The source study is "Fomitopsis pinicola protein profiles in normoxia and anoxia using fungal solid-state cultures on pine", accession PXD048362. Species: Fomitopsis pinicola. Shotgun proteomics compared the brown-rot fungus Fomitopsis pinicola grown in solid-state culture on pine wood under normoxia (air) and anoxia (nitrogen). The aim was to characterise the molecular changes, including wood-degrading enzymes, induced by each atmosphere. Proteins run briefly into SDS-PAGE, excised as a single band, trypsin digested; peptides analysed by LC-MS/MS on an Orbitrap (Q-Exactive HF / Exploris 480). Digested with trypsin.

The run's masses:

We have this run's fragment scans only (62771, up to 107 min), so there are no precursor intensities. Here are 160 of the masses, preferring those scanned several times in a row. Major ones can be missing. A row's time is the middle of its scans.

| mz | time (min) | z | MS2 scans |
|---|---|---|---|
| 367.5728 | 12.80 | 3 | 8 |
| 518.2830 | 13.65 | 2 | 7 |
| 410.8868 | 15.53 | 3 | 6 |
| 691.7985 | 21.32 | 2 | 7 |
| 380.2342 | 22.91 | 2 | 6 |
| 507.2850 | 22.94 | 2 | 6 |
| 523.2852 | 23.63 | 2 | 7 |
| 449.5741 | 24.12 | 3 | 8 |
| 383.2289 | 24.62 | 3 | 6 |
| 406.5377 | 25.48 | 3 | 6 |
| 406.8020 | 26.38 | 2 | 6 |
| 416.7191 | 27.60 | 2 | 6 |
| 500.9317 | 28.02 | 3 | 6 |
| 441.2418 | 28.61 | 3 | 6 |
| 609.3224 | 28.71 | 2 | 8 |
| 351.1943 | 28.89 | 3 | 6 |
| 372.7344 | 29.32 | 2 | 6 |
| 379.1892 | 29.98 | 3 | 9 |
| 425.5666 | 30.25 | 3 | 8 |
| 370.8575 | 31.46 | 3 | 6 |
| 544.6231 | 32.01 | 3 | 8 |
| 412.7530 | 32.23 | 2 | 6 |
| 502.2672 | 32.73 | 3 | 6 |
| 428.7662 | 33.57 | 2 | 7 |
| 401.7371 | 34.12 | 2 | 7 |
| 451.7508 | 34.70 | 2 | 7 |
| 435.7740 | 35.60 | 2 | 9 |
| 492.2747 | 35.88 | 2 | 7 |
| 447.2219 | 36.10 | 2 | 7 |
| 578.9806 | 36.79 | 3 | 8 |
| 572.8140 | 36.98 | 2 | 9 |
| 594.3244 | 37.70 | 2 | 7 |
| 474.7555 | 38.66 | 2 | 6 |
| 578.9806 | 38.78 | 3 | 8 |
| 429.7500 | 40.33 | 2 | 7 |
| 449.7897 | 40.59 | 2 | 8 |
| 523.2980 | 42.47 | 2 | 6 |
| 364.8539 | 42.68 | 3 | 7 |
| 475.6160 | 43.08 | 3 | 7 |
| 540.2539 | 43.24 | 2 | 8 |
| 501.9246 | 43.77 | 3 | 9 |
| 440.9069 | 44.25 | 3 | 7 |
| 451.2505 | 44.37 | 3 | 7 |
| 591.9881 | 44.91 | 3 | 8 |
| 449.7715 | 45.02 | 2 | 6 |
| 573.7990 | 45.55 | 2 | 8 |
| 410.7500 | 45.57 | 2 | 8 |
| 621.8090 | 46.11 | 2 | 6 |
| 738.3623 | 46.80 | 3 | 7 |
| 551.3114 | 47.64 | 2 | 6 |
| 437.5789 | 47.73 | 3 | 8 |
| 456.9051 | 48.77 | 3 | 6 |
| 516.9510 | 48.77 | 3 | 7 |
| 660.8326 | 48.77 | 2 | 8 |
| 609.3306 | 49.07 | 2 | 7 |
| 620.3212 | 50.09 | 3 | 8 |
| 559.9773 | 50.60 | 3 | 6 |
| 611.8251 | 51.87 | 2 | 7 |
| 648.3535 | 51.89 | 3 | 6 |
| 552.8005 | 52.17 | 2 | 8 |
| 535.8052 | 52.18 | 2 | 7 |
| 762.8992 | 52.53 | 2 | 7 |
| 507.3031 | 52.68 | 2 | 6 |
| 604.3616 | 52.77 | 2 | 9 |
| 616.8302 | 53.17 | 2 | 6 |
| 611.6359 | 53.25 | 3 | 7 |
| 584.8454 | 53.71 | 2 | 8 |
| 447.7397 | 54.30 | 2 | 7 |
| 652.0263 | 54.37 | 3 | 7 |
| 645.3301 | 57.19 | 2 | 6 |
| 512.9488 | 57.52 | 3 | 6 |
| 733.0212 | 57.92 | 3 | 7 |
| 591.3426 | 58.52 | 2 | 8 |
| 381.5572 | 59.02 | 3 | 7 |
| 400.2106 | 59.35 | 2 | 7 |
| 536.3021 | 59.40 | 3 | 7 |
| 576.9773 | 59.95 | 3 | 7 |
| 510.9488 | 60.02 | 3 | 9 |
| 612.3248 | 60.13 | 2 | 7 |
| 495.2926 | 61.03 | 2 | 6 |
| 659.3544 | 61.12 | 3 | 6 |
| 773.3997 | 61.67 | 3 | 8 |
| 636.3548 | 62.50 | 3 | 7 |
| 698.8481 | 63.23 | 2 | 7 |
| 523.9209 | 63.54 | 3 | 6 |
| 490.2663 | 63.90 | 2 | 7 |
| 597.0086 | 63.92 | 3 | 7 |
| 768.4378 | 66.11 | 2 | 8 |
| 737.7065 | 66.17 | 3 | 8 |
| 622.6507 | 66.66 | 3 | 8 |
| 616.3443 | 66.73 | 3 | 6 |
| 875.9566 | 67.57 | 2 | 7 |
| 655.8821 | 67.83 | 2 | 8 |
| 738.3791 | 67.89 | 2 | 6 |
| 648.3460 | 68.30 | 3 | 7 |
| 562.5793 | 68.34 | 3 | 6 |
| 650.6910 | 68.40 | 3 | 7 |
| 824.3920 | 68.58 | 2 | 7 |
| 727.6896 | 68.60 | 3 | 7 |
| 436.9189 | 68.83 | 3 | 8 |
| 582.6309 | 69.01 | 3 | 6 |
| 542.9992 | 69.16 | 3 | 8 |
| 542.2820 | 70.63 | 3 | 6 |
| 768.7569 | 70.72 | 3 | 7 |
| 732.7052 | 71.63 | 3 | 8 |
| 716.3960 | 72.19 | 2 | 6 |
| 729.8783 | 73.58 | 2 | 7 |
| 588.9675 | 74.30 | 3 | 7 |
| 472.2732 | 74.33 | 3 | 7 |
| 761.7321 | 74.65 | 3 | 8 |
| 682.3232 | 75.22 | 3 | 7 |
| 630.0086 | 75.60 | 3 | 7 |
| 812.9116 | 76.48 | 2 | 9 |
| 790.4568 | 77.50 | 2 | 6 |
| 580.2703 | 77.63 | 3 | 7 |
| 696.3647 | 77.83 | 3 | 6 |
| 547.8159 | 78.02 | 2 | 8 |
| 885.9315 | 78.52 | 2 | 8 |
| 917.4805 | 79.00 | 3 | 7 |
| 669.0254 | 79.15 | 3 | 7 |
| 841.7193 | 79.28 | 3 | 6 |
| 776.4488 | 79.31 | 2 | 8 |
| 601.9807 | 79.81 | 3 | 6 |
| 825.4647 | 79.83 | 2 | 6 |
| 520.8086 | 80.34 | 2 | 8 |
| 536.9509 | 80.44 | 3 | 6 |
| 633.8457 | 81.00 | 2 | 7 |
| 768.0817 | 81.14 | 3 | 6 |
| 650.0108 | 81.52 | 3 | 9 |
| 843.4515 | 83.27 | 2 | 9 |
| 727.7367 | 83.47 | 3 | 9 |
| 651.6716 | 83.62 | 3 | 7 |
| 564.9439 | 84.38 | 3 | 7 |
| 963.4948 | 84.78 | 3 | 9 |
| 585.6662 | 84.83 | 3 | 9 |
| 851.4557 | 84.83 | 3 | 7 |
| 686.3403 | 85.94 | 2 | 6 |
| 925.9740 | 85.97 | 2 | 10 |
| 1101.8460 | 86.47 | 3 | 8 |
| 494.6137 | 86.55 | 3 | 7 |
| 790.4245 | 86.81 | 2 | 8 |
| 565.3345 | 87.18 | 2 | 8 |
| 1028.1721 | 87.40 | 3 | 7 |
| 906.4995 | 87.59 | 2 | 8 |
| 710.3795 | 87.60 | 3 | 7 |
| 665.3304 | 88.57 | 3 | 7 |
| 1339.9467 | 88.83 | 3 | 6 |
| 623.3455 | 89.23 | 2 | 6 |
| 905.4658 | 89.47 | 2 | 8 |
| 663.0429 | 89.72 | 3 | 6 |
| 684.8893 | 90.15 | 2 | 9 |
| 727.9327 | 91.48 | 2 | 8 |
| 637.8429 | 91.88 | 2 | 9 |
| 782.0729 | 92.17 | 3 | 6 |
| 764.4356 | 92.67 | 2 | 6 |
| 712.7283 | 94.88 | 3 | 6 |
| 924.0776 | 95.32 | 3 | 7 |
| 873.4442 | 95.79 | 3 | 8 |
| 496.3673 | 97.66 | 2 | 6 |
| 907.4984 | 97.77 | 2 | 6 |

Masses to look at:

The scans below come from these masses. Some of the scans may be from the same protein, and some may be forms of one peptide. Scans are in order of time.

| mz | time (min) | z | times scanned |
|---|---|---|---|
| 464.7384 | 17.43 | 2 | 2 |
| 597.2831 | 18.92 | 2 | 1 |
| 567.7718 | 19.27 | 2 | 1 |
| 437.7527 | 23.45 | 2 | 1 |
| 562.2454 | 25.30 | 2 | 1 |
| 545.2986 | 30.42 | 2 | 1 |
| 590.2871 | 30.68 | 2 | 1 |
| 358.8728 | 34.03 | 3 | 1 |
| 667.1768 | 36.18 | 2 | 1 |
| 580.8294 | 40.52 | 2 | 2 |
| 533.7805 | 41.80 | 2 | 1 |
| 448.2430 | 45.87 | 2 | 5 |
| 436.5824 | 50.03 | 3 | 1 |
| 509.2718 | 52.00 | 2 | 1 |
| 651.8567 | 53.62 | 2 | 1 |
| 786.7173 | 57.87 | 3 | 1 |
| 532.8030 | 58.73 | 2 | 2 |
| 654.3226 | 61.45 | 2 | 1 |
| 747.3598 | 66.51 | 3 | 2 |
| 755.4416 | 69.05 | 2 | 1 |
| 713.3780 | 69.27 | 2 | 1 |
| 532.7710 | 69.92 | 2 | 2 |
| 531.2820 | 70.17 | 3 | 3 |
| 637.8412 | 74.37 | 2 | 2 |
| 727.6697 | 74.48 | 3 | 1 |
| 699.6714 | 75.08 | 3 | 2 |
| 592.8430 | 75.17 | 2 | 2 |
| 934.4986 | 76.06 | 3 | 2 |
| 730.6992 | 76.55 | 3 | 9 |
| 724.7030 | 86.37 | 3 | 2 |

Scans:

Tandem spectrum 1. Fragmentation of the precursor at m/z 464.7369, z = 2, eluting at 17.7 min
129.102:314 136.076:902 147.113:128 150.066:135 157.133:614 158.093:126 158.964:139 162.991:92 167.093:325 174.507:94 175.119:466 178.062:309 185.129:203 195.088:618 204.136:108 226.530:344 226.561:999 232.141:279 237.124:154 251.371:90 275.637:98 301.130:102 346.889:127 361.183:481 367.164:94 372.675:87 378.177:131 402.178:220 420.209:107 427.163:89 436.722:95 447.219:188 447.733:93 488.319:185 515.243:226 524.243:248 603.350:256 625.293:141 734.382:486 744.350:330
Top hit: GHMDIVTR
Assignment confidence: likely, 80%
Next best: something else, unlikely, 20%
From: Uncharacterized protein (FOMPIDRAFT_1024294, S8FLV7, Fomitopsis schrenkii), if the peptide is right
What each peak is: y1-NH3 158.093 | a2 167.093 | y1 175.119 | b2 195.088 | y4 488.319 | y5 603.350 | y6 734.382

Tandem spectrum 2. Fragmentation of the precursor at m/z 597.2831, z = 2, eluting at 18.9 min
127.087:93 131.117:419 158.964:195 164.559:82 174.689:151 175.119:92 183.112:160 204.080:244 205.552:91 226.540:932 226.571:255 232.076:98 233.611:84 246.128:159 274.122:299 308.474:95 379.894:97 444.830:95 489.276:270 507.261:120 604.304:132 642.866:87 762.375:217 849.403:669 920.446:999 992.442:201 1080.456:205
Top hit: IC[Carbamidomethyl]ASSADNSIR
Assignment confidence: confident, 99%
Next best: -
From: EML-like second beta-propeller domain-containing protein (FOMPIDRAFT_1147116, S8E8U6, Fomitopsis schrenkii)
What each peak is: y1 175.119 | internal-C[Carbamidomethyl]A-CO 204.080 | internal-C[Carbamidomethyl]A 232.076 | a2 246.128 | b2 274.122 | y4 489.276 | y5 604.304 | y7 762.375 | y8 849.403 | y9 920.446 | y10 1080.456

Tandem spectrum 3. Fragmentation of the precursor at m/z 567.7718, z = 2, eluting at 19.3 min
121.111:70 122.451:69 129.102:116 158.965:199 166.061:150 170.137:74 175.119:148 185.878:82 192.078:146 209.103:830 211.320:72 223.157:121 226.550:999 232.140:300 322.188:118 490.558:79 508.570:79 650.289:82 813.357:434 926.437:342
Top hit: AHIYMTADGR
Assignment confidence: confident, 99%
Next best: -
From: Aspartate aminotransferase (FOMPIDRAFT_1021952, S8ELT9, Fomitopsis schrenkii)
What each peak is: y1 175.119 | b2 209.103 | y2 232.140 | b3 322.188 | y6 650.289 | y7 813.357 | y8 926.437

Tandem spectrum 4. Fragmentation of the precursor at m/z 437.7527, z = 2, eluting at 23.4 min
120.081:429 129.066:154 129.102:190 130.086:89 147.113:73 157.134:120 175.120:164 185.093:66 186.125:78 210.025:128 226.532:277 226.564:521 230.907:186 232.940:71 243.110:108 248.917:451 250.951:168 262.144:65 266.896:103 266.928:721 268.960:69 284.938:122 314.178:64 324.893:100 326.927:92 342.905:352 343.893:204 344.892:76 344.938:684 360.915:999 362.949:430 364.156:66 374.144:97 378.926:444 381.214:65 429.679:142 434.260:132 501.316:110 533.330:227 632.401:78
Top hit: GANVVSSLK
Assignment confidence: probable, 90%
Next best: -
From: Uncharacterized protein (FOMPIDRAFT_1110699, S8EP50, Fomitopsis schrenkii)
What each peak is: b2 129.066 | y1-H2O 129.102 | y1-NH3 130.086 | y1 147.113 | b3 243.110 | y4 434.260 | y5 533.330 | y6 632.401

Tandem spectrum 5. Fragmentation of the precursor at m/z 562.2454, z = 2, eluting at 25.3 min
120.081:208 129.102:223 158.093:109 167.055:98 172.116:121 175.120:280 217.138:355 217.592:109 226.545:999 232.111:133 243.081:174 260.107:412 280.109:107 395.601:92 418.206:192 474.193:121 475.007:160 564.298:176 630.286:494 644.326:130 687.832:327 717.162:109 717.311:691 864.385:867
Top hit: VC[Carbamidomethyl]FSPDNER
Assignment confidence: confident, 99%
Next best: -
From: Uncharacterized protein (FOMPIDRAFT_1024294, S8FLV7, Fomitopsis schrenkii)
What each peak is: imm F 120.081 | y1-NH3 158.093 | y1 175.120 | a2 232.111 | b2 260.107 | y3 418.206 | y5 630.286 | y6 717.311 | y7 864.385

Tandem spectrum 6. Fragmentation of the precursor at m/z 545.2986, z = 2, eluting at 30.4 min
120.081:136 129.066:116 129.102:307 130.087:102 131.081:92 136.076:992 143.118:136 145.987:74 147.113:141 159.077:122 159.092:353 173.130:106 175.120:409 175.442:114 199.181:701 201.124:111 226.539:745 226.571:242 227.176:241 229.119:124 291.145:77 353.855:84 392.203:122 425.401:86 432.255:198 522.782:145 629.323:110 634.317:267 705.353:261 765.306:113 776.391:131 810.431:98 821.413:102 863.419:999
Top hit: LLSAASDGSIR
Assignment confidence: confident, 99%
Next best: -
From: EML-like second beta-propeller domain-containing protein (FOMPIDRAFT_1147116, S8E8U6, Fomitopsis schrenkii)
What each peak is: y1 175.120 | a2 199.181 | b2 227.176 | y4 432.255 | y6 634.317 | y7 705.353 | y8 776.391 | y9 863.419

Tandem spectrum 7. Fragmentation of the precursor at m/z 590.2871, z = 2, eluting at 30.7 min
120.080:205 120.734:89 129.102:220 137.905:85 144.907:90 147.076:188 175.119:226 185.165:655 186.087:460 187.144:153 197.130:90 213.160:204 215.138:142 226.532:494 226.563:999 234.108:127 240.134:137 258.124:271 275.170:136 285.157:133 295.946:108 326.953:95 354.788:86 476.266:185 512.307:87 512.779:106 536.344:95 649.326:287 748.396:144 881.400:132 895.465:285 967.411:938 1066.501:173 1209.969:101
Top hit: IVSSSDDGMLR
Assignment confidence: probable, 90%
Next best: -
From: EML-like second beta-propeller domain-containing protein (FOMPIDRAFT_1147116, S8E8U6, Fomitopsis schrenkii)
What each peak is: y1 175.119 | a2 185.165 | b2 213.160 | y4 476.266 | y9 967.411
Likely co-fragmented peptide: ANVFVTTTGNR, charge 2, m/z 590.31; its peaks: b2 186.087 | b3 285.157 | y6 649.326 | y7 748.396 | y8 895.465

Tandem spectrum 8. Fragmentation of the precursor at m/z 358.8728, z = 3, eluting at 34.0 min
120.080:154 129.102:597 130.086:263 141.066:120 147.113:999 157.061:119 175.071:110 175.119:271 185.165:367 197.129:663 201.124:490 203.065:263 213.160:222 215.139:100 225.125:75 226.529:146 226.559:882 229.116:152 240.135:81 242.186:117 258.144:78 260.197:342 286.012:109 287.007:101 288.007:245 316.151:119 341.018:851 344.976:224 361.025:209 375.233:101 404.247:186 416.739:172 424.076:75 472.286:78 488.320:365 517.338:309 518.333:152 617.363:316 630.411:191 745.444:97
Top hit: ELSDIIKEK
Assignment confidence: confident, 99%
Next best: -
From: Aspartate aminotransferase (FOMPIDRAFT_1021952, S8ELT9, Fomitopsis schrenkii)
What each peak is: y1-H2O 129.102 | y1-NH3 130.086 | y1 147.113 | a2 215.139 | b2-H2O 225.125 | y2-H2O 258.144 | internal-LSD 316.151 | y3 404.247 | y7++ 416.739 | y4 517.338 | y5 630.411 | y6 745.444

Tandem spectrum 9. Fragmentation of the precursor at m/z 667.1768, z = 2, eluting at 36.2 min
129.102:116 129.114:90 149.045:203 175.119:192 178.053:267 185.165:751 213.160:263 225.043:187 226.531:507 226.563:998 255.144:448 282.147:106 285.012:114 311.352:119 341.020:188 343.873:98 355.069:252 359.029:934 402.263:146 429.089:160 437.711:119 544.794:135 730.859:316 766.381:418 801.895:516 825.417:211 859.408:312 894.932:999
Top hit: unassigned

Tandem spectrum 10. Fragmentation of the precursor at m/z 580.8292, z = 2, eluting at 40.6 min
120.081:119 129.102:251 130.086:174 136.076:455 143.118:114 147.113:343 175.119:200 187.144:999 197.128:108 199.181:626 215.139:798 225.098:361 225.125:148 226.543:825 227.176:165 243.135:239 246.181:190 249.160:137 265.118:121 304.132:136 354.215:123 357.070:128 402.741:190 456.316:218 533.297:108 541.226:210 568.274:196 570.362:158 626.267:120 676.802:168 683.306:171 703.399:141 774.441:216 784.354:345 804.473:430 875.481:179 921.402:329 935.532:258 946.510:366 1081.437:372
Top hit: TLATAAVDATVK
Assignment confidence: confident, 99%
Next best: -
From: Uncharacterized protein (FOMPIDRAFT_1024294, S8FLV7, Fomitopsis schrenkii)
What each peak is: y1-H2O 129.102 | y1-NH3 130.086 | y1 147.113 | a2 187.144 | b2-H2O 197.128 | b2 215.139 | y2 246.181 | y5 533.297 | y7 703.399 | y8 774.441 | y9 875.481 | y10 946.510

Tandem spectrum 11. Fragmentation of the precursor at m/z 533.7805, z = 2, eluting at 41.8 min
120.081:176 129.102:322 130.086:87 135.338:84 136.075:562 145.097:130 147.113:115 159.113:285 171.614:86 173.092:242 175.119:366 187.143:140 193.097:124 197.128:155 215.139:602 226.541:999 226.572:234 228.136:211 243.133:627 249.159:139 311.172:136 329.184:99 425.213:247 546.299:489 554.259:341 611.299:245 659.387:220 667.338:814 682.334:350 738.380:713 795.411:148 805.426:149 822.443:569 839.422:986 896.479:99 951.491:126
Top hit: GGITALEYSR
Assignment confidence: confident, 99%
Next best: -
From: Uncharacterized protein (FOMPIDRAFT_1024294, S8FLV7, Fomitopsis schrenkii)
What each peak is: imm Y 136.075 | y1 175.119 | b3 228.136 | b4-H2O 311.172 | b4 329.184 | y3 425.213 | y4 554.259 | y5 667.338 | y6 738.380 | y7 839.422
Likely co-fragmented peptide: LEYLSANVR, charge 2, m/z 532.79; its peaks: b2 243.133 | y5 546.299 | y6 659.387 | y7 822.443 | y8 951.491

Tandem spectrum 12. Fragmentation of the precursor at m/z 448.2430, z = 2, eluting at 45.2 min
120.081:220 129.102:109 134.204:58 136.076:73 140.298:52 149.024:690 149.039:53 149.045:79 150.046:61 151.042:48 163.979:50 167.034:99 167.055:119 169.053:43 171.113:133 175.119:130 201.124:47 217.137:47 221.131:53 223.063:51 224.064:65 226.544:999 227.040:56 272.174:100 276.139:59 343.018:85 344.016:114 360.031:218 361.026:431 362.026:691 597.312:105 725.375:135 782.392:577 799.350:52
Top hit: IGGAFFQR
Assignment confidence: confident, 98%
Next best: -
From: Aspartate aminotransferase (FOMPIDRAFT_1021952, S8ELT9, Fomitopsis schrenkii)
What each peak is: imm F 120.081 | b2 171.113 | y1 175.119 | y4 597.312 | y6 725.375 | y7 782.392

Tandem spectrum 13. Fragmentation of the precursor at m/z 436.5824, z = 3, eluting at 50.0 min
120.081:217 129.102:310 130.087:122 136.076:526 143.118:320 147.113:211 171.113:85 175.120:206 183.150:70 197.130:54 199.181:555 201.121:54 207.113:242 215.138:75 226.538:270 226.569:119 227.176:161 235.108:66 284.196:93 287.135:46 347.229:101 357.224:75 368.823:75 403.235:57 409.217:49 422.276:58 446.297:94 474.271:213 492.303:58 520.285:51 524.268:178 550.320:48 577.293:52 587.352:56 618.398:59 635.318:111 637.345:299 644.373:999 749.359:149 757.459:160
Top hit: SRLYDNLVSLK
Assignment confidence: confident, 99%
Next best: -
From: Aspartate aminotransferase (FOMPIDRAFT_1021952, S8ELT9, Fomitopsis schrenkii)
What each peak is: y1-H2O 129.102 | y1-NH3 130.087 | imm Y 136.076 | y1 147.113 | y4-NH3++ 215.138 | y3 347.229 | b3 357.224 | y4 446.297 | b4 520.285 | b5 635.318 | b6 749.359

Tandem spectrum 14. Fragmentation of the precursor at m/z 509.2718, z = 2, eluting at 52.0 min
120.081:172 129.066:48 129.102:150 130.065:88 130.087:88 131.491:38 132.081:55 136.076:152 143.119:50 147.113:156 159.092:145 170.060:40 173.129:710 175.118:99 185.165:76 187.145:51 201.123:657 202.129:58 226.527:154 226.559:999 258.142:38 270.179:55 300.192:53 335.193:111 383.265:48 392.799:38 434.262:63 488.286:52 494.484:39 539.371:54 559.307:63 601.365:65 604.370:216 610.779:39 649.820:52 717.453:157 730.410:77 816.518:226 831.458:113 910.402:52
Top hit: WTELEIAR
Assignment confidence: probable, 90%
Next best: -
From: Uncharacterized protein (FOMPIDRAFT_1110699, S8EP50, Fomitopsis schrenkii)
What each peak is: imm W 159.092 | y1 175.118 | y4 488.286 | y5 601.365 | y6 730.410 | y7 831.458
Likely co-fragmented peptide: TVVLGIVSTK, charge 2, m/z 508.82; its peaks: y1 147.113 | b2 201.123 | b3 300.192 | y3 335.193 | y4 434.262 | y6 604.370 | y7 717.453 | y8 816.518

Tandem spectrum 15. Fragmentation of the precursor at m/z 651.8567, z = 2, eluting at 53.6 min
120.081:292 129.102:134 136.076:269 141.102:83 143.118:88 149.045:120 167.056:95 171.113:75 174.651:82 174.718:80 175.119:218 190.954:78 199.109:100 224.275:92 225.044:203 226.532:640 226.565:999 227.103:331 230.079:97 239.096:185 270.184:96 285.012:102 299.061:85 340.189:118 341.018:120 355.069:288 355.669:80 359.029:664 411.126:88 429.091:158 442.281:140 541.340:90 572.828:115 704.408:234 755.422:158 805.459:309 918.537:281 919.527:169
Top hit: GTPEITYVPAVR
Assignment confidence: confident, 99%
Next best: -
From: Cytochrome P450 (FOMPIDRAFT_62518, S8EXU4, Fomitopsis schrenkii)
What each peak is: imm Y 136.076 | y1 175.119 | internal-PEI 340.189 | y4 442.281 | y5 541.340 | y10++ 572.828 | y6 704.408 | y7 805.459 | y8 918.537

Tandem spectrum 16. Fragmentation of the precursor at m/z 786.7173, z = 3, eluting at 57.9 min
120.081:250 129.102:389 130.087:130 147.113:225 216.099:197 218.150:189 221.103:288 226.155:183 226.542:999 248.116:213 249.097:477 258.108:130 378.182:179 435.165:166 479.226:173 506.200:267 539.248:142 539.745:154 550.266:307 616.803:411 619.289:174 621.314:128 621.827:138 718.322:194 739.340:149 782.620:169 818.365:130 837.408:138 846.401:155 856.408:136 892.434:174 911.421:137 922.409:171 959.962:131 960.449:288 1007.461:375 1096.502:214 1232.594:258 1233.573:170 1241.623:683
Top hit: LHEIEANDQLVNATAFSADGSR
Assignment confidence: possible, 60%
Next best: something else, possible, 40%
From: EML-like second beta-propeller domain-containing protein (FOMPIDRAFT_1147116, S8E8U6, Fomitopsis schrenkii), if the peptide is right
What each peak is: imm F 120.081 | y11-H2O++ 539.745 | y7 739.340 | y9 911.421 | b8 922.409 | y11 1096.502

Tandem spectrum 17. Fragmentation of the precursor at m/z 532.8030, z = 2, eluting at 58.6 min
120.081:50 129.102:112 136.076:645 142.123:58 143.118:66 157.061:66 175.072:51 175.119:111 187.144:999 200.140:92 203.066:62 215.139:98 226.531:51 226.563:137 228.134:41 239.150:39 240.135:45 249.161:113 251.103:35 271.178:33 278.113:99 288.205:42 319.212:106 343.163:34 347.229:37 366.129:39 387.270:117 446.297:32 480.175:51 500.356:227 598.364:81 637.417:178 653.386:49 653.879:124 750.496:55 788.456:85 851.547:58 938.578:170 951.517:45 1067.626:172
Top hit: LYDNLVSLK
Assignment confidence: confident, 99%
Next best: -
From: Aspartate aminotransferase (FOMPIDRAFT_1021952, S8ELT9, Fomitopsis schrenkii)
What each peak is: y1-H2O 129.102 | imm Y 136.076 | y4-NH3++ 215.139 | a2 249.161 | internal-DNL 343.163 | y3 347.229 | y4 446.297 | y7 788.456 | y8 951.517

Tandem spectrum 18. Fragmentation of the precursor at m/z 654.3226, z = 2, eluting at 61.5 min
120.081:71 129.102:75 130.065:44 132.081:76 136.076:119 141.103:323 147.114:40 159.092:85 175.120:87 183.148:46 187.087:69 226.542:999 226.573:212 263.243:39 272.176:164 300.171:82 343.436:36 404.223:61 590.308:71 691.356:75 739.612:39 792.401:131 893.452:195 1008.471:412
Top hit: LWDTTTWTQR
Assignment confidence: confident, 99%
Next best: -
From: Uncharacterized protein (FOMPIDRAFT_1024294, S8FLV7, Fomitopsis schrenkii)
What each peak is: imm W 159.092 | y1 175.120 | a2 272.176 | b2 300.171 | y3 404.223 | y4 590.308 | y5 691.356 | y6 792.401 | y7 893.452 | y8 1008.471

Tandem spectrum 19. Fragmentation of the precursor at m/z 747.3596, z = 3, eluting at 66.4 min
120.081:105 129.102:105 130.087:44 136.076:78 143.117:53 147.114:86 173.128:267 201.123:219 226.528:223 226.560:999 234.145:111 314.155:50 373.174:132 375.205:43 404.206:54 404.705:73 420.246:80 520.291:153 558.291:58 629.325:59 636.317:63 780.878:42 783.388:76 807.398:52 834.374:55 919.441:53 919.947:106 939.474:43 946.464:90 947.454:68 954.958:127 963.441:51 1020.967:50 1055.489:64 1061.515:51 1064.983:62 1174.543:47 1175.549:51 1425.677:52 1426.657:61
Top hit: ISMAGLNQHNIDYFSESVSK
Assignment confidence: confident, 99%
Next best: -
From: Aspartate aminotransferase (FOMPIDRAFT_1021952, S8ELT9, Fomitopsis schrenkii)
What each peak is: imm F 120.081 | y1-H2O 129.102 | y1-NH3 130.087 | imm Y 136.076 | y1 147.114 | a2 173.128 | b2 201.123 | y2 234.145 | b3-H2O 314.155 | y4 420.246 | y6 636.317 | y7 783.388 | y14++ 834.374 | y16++ 919.441 | y16++ M+1 919.947 | y8 946.464 | y17++ 954.958 | y19-NH3++ 1055.489 | y10 1174.543 | y10 M+1 1175.549 | y12 1425.677

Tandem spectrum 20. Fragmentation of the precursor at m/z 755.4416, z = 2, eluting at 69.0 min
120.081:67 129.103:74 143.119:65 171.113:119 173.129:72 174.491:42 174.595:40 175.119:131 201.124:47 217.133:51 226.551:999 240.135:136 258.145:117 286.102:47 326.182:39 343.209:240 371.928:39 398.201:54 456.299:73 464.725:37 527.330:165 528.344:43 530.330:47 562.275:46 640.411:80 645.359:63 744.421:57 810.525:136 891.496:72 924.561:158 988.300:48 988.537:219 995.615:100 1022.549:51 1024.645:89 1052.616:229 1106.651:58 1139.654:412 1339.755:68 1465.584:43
Top hit: unknown

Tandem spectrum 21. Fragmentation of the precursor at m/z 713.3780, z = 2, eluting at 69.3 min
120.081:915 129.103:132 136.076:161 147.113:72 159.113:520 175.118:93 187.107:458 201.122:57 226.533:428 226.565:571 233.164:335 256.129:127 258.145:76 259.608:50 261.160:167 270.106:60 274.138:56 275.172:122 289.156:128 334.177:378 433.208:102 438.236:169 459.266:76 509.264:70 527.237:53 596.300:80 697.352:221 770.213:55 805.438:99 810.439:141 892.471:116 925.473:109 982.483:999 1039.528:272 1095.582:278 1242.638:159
Top hit: SSVIFSAFQGQVR
Assignment confidence: confident, 98%
Next best: -
From: Ubiquitin C-terminal hydrolase Ubp10 (DAEQUDRAFT_722564, A0A165T4X5, Daedalea quercina)
What each peak is: imm F 120.081 | y1 175.118 | b3-H2O 256.129 | b3 274.138 | y4 459.266 | y7 805.438 | y8 892.471 | y9 1039.528

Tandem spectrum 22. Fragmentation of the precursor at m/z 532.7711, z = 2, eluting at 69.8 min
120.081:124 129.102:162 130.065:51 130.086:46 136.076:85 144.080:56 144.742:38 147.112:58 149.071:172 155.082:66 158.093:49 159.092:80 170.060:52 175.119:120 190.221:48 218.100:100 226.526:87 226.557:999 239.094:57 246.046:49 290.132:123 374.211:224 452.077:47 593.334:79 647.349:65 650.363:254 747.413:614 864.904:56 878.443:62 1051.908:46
Top hit: WMPGASFLR
Assignment confidence: confident, 99%
Next best: -
From: Cytochrome P450 (FOMPIDRAFT_1134729, S8F5U1, Fomitopsis schrenkii)
What each peak is: imm F 120.081 | internal-PG 155.082 | y1-NH3 158.093 | imm W 159.092 | y1 175.119 | a2 290.132 | y7++ 374.211 | y5 593.334 | y6 650.363 | y7 747.413 | y8 878.443

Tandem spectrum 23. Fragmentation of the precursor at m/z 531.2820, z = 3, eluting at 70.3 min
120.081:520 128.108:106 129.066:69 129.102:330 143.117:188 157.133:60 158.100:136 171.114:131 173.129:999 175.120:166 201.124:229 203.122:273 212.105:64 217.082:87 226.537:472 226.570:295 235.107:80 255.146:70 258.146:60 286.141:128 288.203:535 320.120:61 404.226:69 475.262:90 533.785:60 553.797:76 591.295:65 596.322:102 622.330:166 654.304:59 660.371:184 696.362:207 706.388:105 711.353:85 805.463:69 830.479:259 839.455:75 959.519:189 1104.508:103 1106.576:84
Top hit: TVGLDFEGLKEDLR
Assignment confidence: confident, 99%
Next best: -
From: Aspartate aminotransferase (FOMPIDRAFT_1021952, S8ELT9, Fomitopsis schrenkii)
What each peak is: imm F 120.081 | internal-GL-CO 143.117 | internal-GL 171.114 | a2 173.129 | y1 175.120 | b2 201.124 | b3 258.146 | internal-GLD 286.141 | y2 288.203 | y9++ 553.797 | y5 660.371 | y12++ 696.362 | y7 830.479 | y8 959.519 | y9 1106.576

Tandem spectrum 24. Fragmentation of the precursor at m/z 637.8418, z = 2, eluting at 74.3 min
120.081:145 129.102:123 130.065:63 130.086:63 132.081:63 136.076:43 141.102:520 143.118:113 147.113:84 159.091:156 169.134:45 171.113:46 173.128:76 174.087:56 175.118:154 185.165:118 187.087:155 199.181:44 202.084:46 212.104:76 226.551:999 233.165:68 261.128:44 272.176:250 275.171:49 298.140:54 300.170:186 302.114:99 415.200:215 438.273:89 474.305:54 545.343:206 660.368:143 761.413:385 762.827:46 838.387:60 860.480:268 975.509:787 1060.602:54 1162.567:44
Top hit: LWDVTDASVLR
Assignment confidence: confident, 99%
Next best: -
From: Uncharacterized protein (FOMPIDRAFT_1024294, S8FLV7, Fomitopsis schrenkii)
What each peak is: imm W 159.091 | y1 175.118 | a2 272.176 | b2 300.170 | internal-WD 302.114 | b3 415.200 | y4 474.305 | y5 545.343 | y6 660.368 | y7 761.413 | y8 860.480 | y9 975.509

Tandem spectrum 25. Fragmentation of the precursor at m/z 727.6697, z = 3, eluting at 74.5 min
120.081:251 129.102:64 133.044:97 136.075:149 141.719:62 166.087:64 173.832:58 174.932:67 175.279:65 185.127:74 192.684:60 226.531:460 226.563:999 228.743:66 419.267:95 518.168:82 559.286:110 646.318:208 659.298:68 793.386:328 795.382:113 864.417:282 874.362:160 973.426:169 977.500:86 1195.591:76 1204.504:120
Top hit: DIEHTDYVC[Carbamidomethyl]ALAFSPDATR
Assignment confidence: probable, 90%
Next best: -
From: Uncharacterized protein (FOMPIDRAFT_1024294, S8FLV7, Fomitopsis schrenkii)
What each peak is: imm F 120.081 | imm C(cam) 133.044 | imm Y 136.075 | internal-AL 185.127 | y5 559.286 | y6 646.318 | b11++ 659.298 | y7 793.386 | y8 864.417 | b7 874.362 | b8 973.426 | y9 977.500 | b10 1204.504

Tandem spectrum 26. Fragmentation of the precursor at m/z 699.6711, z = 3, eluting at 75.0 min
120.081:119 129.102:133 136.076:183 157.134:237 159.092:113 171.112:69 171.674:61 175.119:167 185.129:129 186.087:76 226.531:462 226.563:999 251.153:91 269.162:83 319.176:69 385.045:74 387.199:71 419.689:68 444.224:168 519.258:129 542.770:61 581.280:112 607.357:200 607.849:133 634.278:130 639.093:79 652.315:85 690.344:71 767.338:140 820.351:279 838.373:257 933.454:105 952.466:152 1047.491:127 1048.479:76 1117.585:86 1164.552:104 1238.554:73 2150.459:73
Top hit: HIASGADDALVNIWDAESGR
Assignment confidence: confident, 99%
Next best: -
From: EML-like second beta-propeller domain-containing protein (FOMPIDRAFT_1147116, S8E8U6, Fomitopsis schrenkii)
What each peak is: imm W 159.092 | y1 175.119 | b2 251.153 | y3 319.176 | b9++ 419.689 | y5 519.258 | y6 634.278 | b7 652.315 | b8 767.338 | y7 820.351 | b9 838.373 | y8 933.454 | y9 1047.491 | b12 1164.552

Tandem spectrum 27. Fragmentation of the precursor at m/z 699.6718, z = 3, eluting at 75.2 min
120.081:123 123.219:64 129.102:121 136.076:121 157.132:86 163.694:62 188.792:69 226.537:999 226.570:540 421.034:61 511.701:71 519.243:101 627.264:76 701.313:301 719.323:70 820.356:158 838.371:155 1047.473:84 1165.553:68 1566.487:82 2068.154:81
The same precursor as scan 26 and at about the same time. The peaks in common include scan 26's b9, y7 and y9.
Top hit: HIASGADDALVNIWDAESGR
Assignment confidence: possible, 60%
Next best: something else, possible, 40%
From: EML-like second beta-propeller domain-containing protein (FOMPIDRAFT_1147116, S8E8U6, Fomitopsis schrenkii), if the peptide is right
What each peak is: y5 519.243 | y7 820.356 | b9 838.371 | y9 1047.473

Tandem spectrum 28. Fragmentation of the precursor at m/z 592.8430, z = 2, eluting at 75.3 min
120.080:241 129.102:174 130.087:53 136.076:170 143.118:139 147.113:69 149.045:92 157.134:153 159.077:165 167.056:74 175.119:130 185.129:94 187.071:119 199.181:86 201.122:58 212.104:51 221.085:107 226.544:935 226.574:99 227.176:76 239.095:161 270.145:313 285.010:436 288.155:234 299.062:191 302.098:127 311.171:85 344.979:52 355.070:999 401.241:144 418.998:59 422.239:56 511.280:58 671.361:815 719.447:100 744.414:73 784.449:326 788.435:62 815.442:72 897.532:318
Top hit: SSIIIPNVWR
Assignment confidence: probable, 90%
Next best: -
From: Cytochrome P450 (FOMPIDRAFT_1134729, S8F5U1, Fomitopsis schrenkii)
What each peak is: y1 175.119 | b3-H2O 270.145 | b3 288.155 | internal-PNV 311.171 | b4 401.241 | y5 671.361 | y6 784.449 | y7 897.532

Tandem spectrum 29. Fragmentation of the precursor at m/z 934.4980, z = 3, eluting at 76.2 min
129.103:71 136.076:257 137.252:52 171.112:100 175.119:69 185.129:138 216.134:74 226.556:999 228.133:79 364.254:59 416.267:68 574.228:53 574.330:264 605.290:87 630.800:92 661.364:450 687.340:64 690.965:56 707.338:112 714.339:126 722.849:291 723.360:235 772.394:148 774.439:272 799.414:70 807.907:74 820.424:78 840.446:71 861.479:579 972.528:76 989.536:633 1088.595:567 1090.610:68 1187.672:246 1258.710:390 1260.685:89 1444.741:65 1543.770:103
Top hit: LAYGAESKPLNDNAVAVVQSISGTGALR
Assignment confidence: confident, 99%
Next best: -
From: Aspartate aminotransferase (FOMPIDRAFT_1021952, S8ELT9, Fomitopsis schrenkii)
What each peak is: imm Y 136.076 | internal-AV 171.112 | y1 175.119 | b2 185.129 | internal-SK 216.134 | internal-LN 228.133 | y4 416.267 | y6 574.330 | b6 605.290 | y7 661.364 | b13++ 687.340 | b14-NH3++ 714.339 | b14++ 722.849 | b15++ 772.394 | y8 774.439 | b16++ 807.907 | b8 820.424 | y9 861.479 | y10-NH3 972.528 | y10 989.536 | y11 1088.595 | y12 1187.672 | y13 1258.710 | b15 1543.770

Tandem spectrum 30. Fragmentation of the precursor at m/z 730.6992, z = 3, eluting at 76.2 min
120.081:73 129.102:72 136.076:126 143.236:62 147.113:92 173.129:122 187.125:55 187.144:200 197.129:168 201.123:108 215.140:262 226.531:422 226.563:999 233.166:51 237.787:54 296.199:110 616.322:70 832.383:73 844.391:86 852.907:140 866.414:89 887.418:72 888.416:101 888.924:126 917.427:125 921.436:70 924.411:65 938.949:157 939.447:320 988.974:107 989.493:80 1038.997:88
Top hit: none found

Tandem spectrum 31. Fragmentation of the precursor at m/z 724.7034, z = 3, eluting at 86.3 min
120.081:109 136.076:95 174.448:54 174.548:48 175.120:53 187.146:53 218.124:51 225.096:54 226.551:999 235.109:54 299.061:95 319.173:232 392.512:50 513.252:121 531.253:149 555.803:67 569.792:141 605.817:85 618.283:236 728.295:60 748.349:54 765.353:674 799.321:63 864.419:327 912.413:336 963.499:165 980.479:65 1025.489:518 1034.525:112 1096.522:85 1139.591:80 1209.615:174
Top hit: ASTTDHDALILAVVFSPDGSR
Assignment confidence: confident, 99%
Next best: -
From: Uncharacterized protein (FOMPIDRAFT_1024294, S8FLV7, Fomitopsis schrenkii)
What each peak is: imm F 120.081 | y1 175.120 | internal-FS 235.109 | y3 319.173 | b10++ 513.252 | y5 531.253 | b11++ 569.792 | y6 618.283 | b7 728.295 | y7 765.353 | b8 799.321 | y8 864.419 | b9 912.413 | y9 963.499 | b10 1025.489 | y10 1034.525 | b12 1209.615

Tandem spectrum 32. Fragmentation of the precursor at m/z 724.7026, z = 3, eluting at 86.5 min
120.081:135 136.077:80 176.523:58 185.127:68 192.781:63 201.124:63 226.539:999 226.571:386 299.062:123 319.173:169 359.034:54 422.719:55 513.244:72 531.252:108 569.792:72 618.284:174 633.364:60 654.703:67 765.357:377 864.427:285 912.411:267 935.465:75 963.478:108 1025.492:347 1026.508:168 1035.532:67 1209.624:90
Same precursor as scan 31 and at about the same time. Shared peaks include that scan's b11++, b12, y3, y5, y6, y7, y8 and y9.
Top hit: ASTTDHDALILAVVFSPDGSR
Assignment confidence: probable, 90%
Next best: -
From: Uncharacterized protein (FOMPIDRAFT_1024294, S8FLV7, Fomitopsis schrenkii)
What each peak is: imm F 120.081 | internal-AL 185.127 | y3 319.173 | b10++ 513.244 | y5 531.252 | b11++ 569.792 | y6 618.284 | y7 765.357 | y8 864.427 | b9 912.411 | y9 963.478 | b10 1025.492 | b12 1209.624

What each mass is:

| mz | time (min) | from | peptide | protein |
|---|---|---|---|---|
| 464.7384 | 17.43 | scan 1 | GHMDIVTR (uncertain) | Uncharacterized protein (S8FLV7), if the peptide is right |
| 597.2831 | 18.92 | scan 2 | IC[Carbamidomethyl]ASSADNSIR | EML-like second beta-propeller domain-containing protein (S8E8U6) |
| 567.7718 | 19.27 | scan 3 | AHIYMTADGR | Aspartate aminotransferase (S8ELT9) |
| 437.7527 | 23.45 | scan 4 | GANVVSSLK | Uncharacterized protein (S8EP50) |
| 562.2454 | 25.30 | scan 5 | VC[Carbamidomethyl]FSPDNER | Uncharacterized protein (S8FLV7) |
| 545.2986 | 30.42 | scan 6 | LLSAASDGSIR | EML-like second beta-propeller domain-containing protein (S8E8U6) |
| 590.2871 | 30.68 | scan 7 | IVSSSDDGMLR | EML-like second beta-propeller domain-containing protein (S8E8U6) |
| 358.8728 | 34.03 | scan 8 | ELSDIIKEK | Aspartate aminotransferase (S8ELT9) |
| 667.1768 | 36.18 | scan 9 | unlabelled | - |
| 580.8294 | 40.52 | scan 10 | TLATAAVDATVK | Uncharacterized protein (S8FLV7) |
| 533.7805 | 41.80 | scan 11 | GGITALEYSR | Uncharacterized protein (S8FLV7) |
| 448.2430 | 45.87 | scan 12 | IGGAFFQR | Aspartate aminotransferase (S8ELT9) |
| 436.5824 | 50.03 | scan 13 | SRLYDNLVSLK | Aspartate aminotransferase (S8ELT9) |
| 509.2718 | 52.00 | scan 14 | WTELEIAR | Uncharacterized protein (S8EP50) |
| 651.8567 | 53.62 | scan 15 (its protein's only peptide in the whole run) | GTPEITYVPAVR | Cytochrome P450 (S8EXU4) (rests on one peptide) |
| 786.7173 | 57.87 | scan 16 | LHEIEANDQLVNATAFSADGSR (uncertain) | EML-like second beta-propeller domain-containing protein (S8E8U6), if the peptide is right |
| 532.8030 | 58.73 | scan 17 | LYDNLVSLK | Aspartate aminotransferase (S8ELT9) |
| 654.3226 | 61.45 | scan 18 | LWDTTTWTQR | Uncharacterized protein (S8FLV7) |
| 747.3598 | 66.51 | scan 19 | ISMAGLNQHNIDYFSESVSK | Aspartate aminotransferase (S8ELT9) |
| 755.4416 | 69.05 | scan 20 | unlabelled | - |
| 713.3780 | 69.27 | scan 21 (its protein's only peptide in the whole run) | SSVIFSAFQGQVR | Ubiquitin C-terminal hydrolase Ubp10 (A0A165T4X5) (rests on one peptide) |
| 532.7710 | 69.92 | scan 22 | WMPGASFLR | Cytochrome P450 (S8F5U1) |
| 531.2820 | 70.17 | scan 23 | TVGLDFEGLKEDLR | Aspartate aminotransferase (S8ELT9) |
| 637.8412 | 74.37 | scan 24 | LWDVTDASVLR | Uncharacterized protein (S8FLV7) |
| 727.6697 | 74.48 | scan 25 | DIEHTDYVC[Carbamidomethyl]ALAFSPDATR | Uncharacterized protein (S8FLV7) |
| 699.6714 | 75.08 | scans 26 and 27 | HIASGADDALVNIWDAESGR | EML-like second beta-propeller domain-containing protein (S8E8U6) |
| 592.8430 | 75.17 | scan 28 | SSIIIPNVWR | Cytochrome P450 (S8F5U1) |
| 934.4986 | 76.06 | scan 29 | LAYGAESKPLNDNAVAVVQSISGTGALR | Aspartate aminotransferase (S8ELT9) |
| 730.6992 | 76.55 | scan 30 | unlabelled | - |
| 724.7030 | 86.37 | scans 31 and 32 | ASTTDHDALILAVVFSPDGSR | Uncharacterized protein (S8FLV7) |

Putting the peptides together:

- Scans 2, 6, 7 and 26: 4 peptides of EML-like second beta-propeller domain-containing protein (FOMPIDRAFT_1147116, S8E8U6, Fomitopsis schrenkii). These scans cover residues 314-333, 525-535, 567-577 and 609-619 of its 638 residues. Scans 16 and 27 may belong here too.
- Scans 3, 8, 12, 13, 17, 19, 23 and 29: 8 peptides of Aspartate aminotransferase (FOMPIDRAFT_1021952, S8ELT9, Fomitopsis schrenkii). These scans cover residues 104-139, 178-191, 220-228, 348-358 and 390-419 of its 425 residues.
- Scans 4 and 14: 2 peptides of Uncharacterized protein (FOMPIDRAFT_1110699, S8EP50, Fomitopsis schrenkii). These scans cover residues 213-220 and 441-449 of its 772 residues.
- Scans 5, 10, 11, 18, 24, 25, 31 and 32: 7 peptides of Uncharacterized protein (FOMPIDRAFT_1024294, S8FLV7, Fomitopsis schrenkii). These scans cover residues 59-68, 98-116, 158-200, 212-222 and 359-367 of its 419 residues. Scan 1 may belong here too.
- Scans 22 and 28: 2 peptides of Cytochrome P450 (FOMPIDRAFT_1134729, S8F5U1, Fomitopsis schrenkii). These scans cover residues 247-255 and 405-414 of its 529 residues.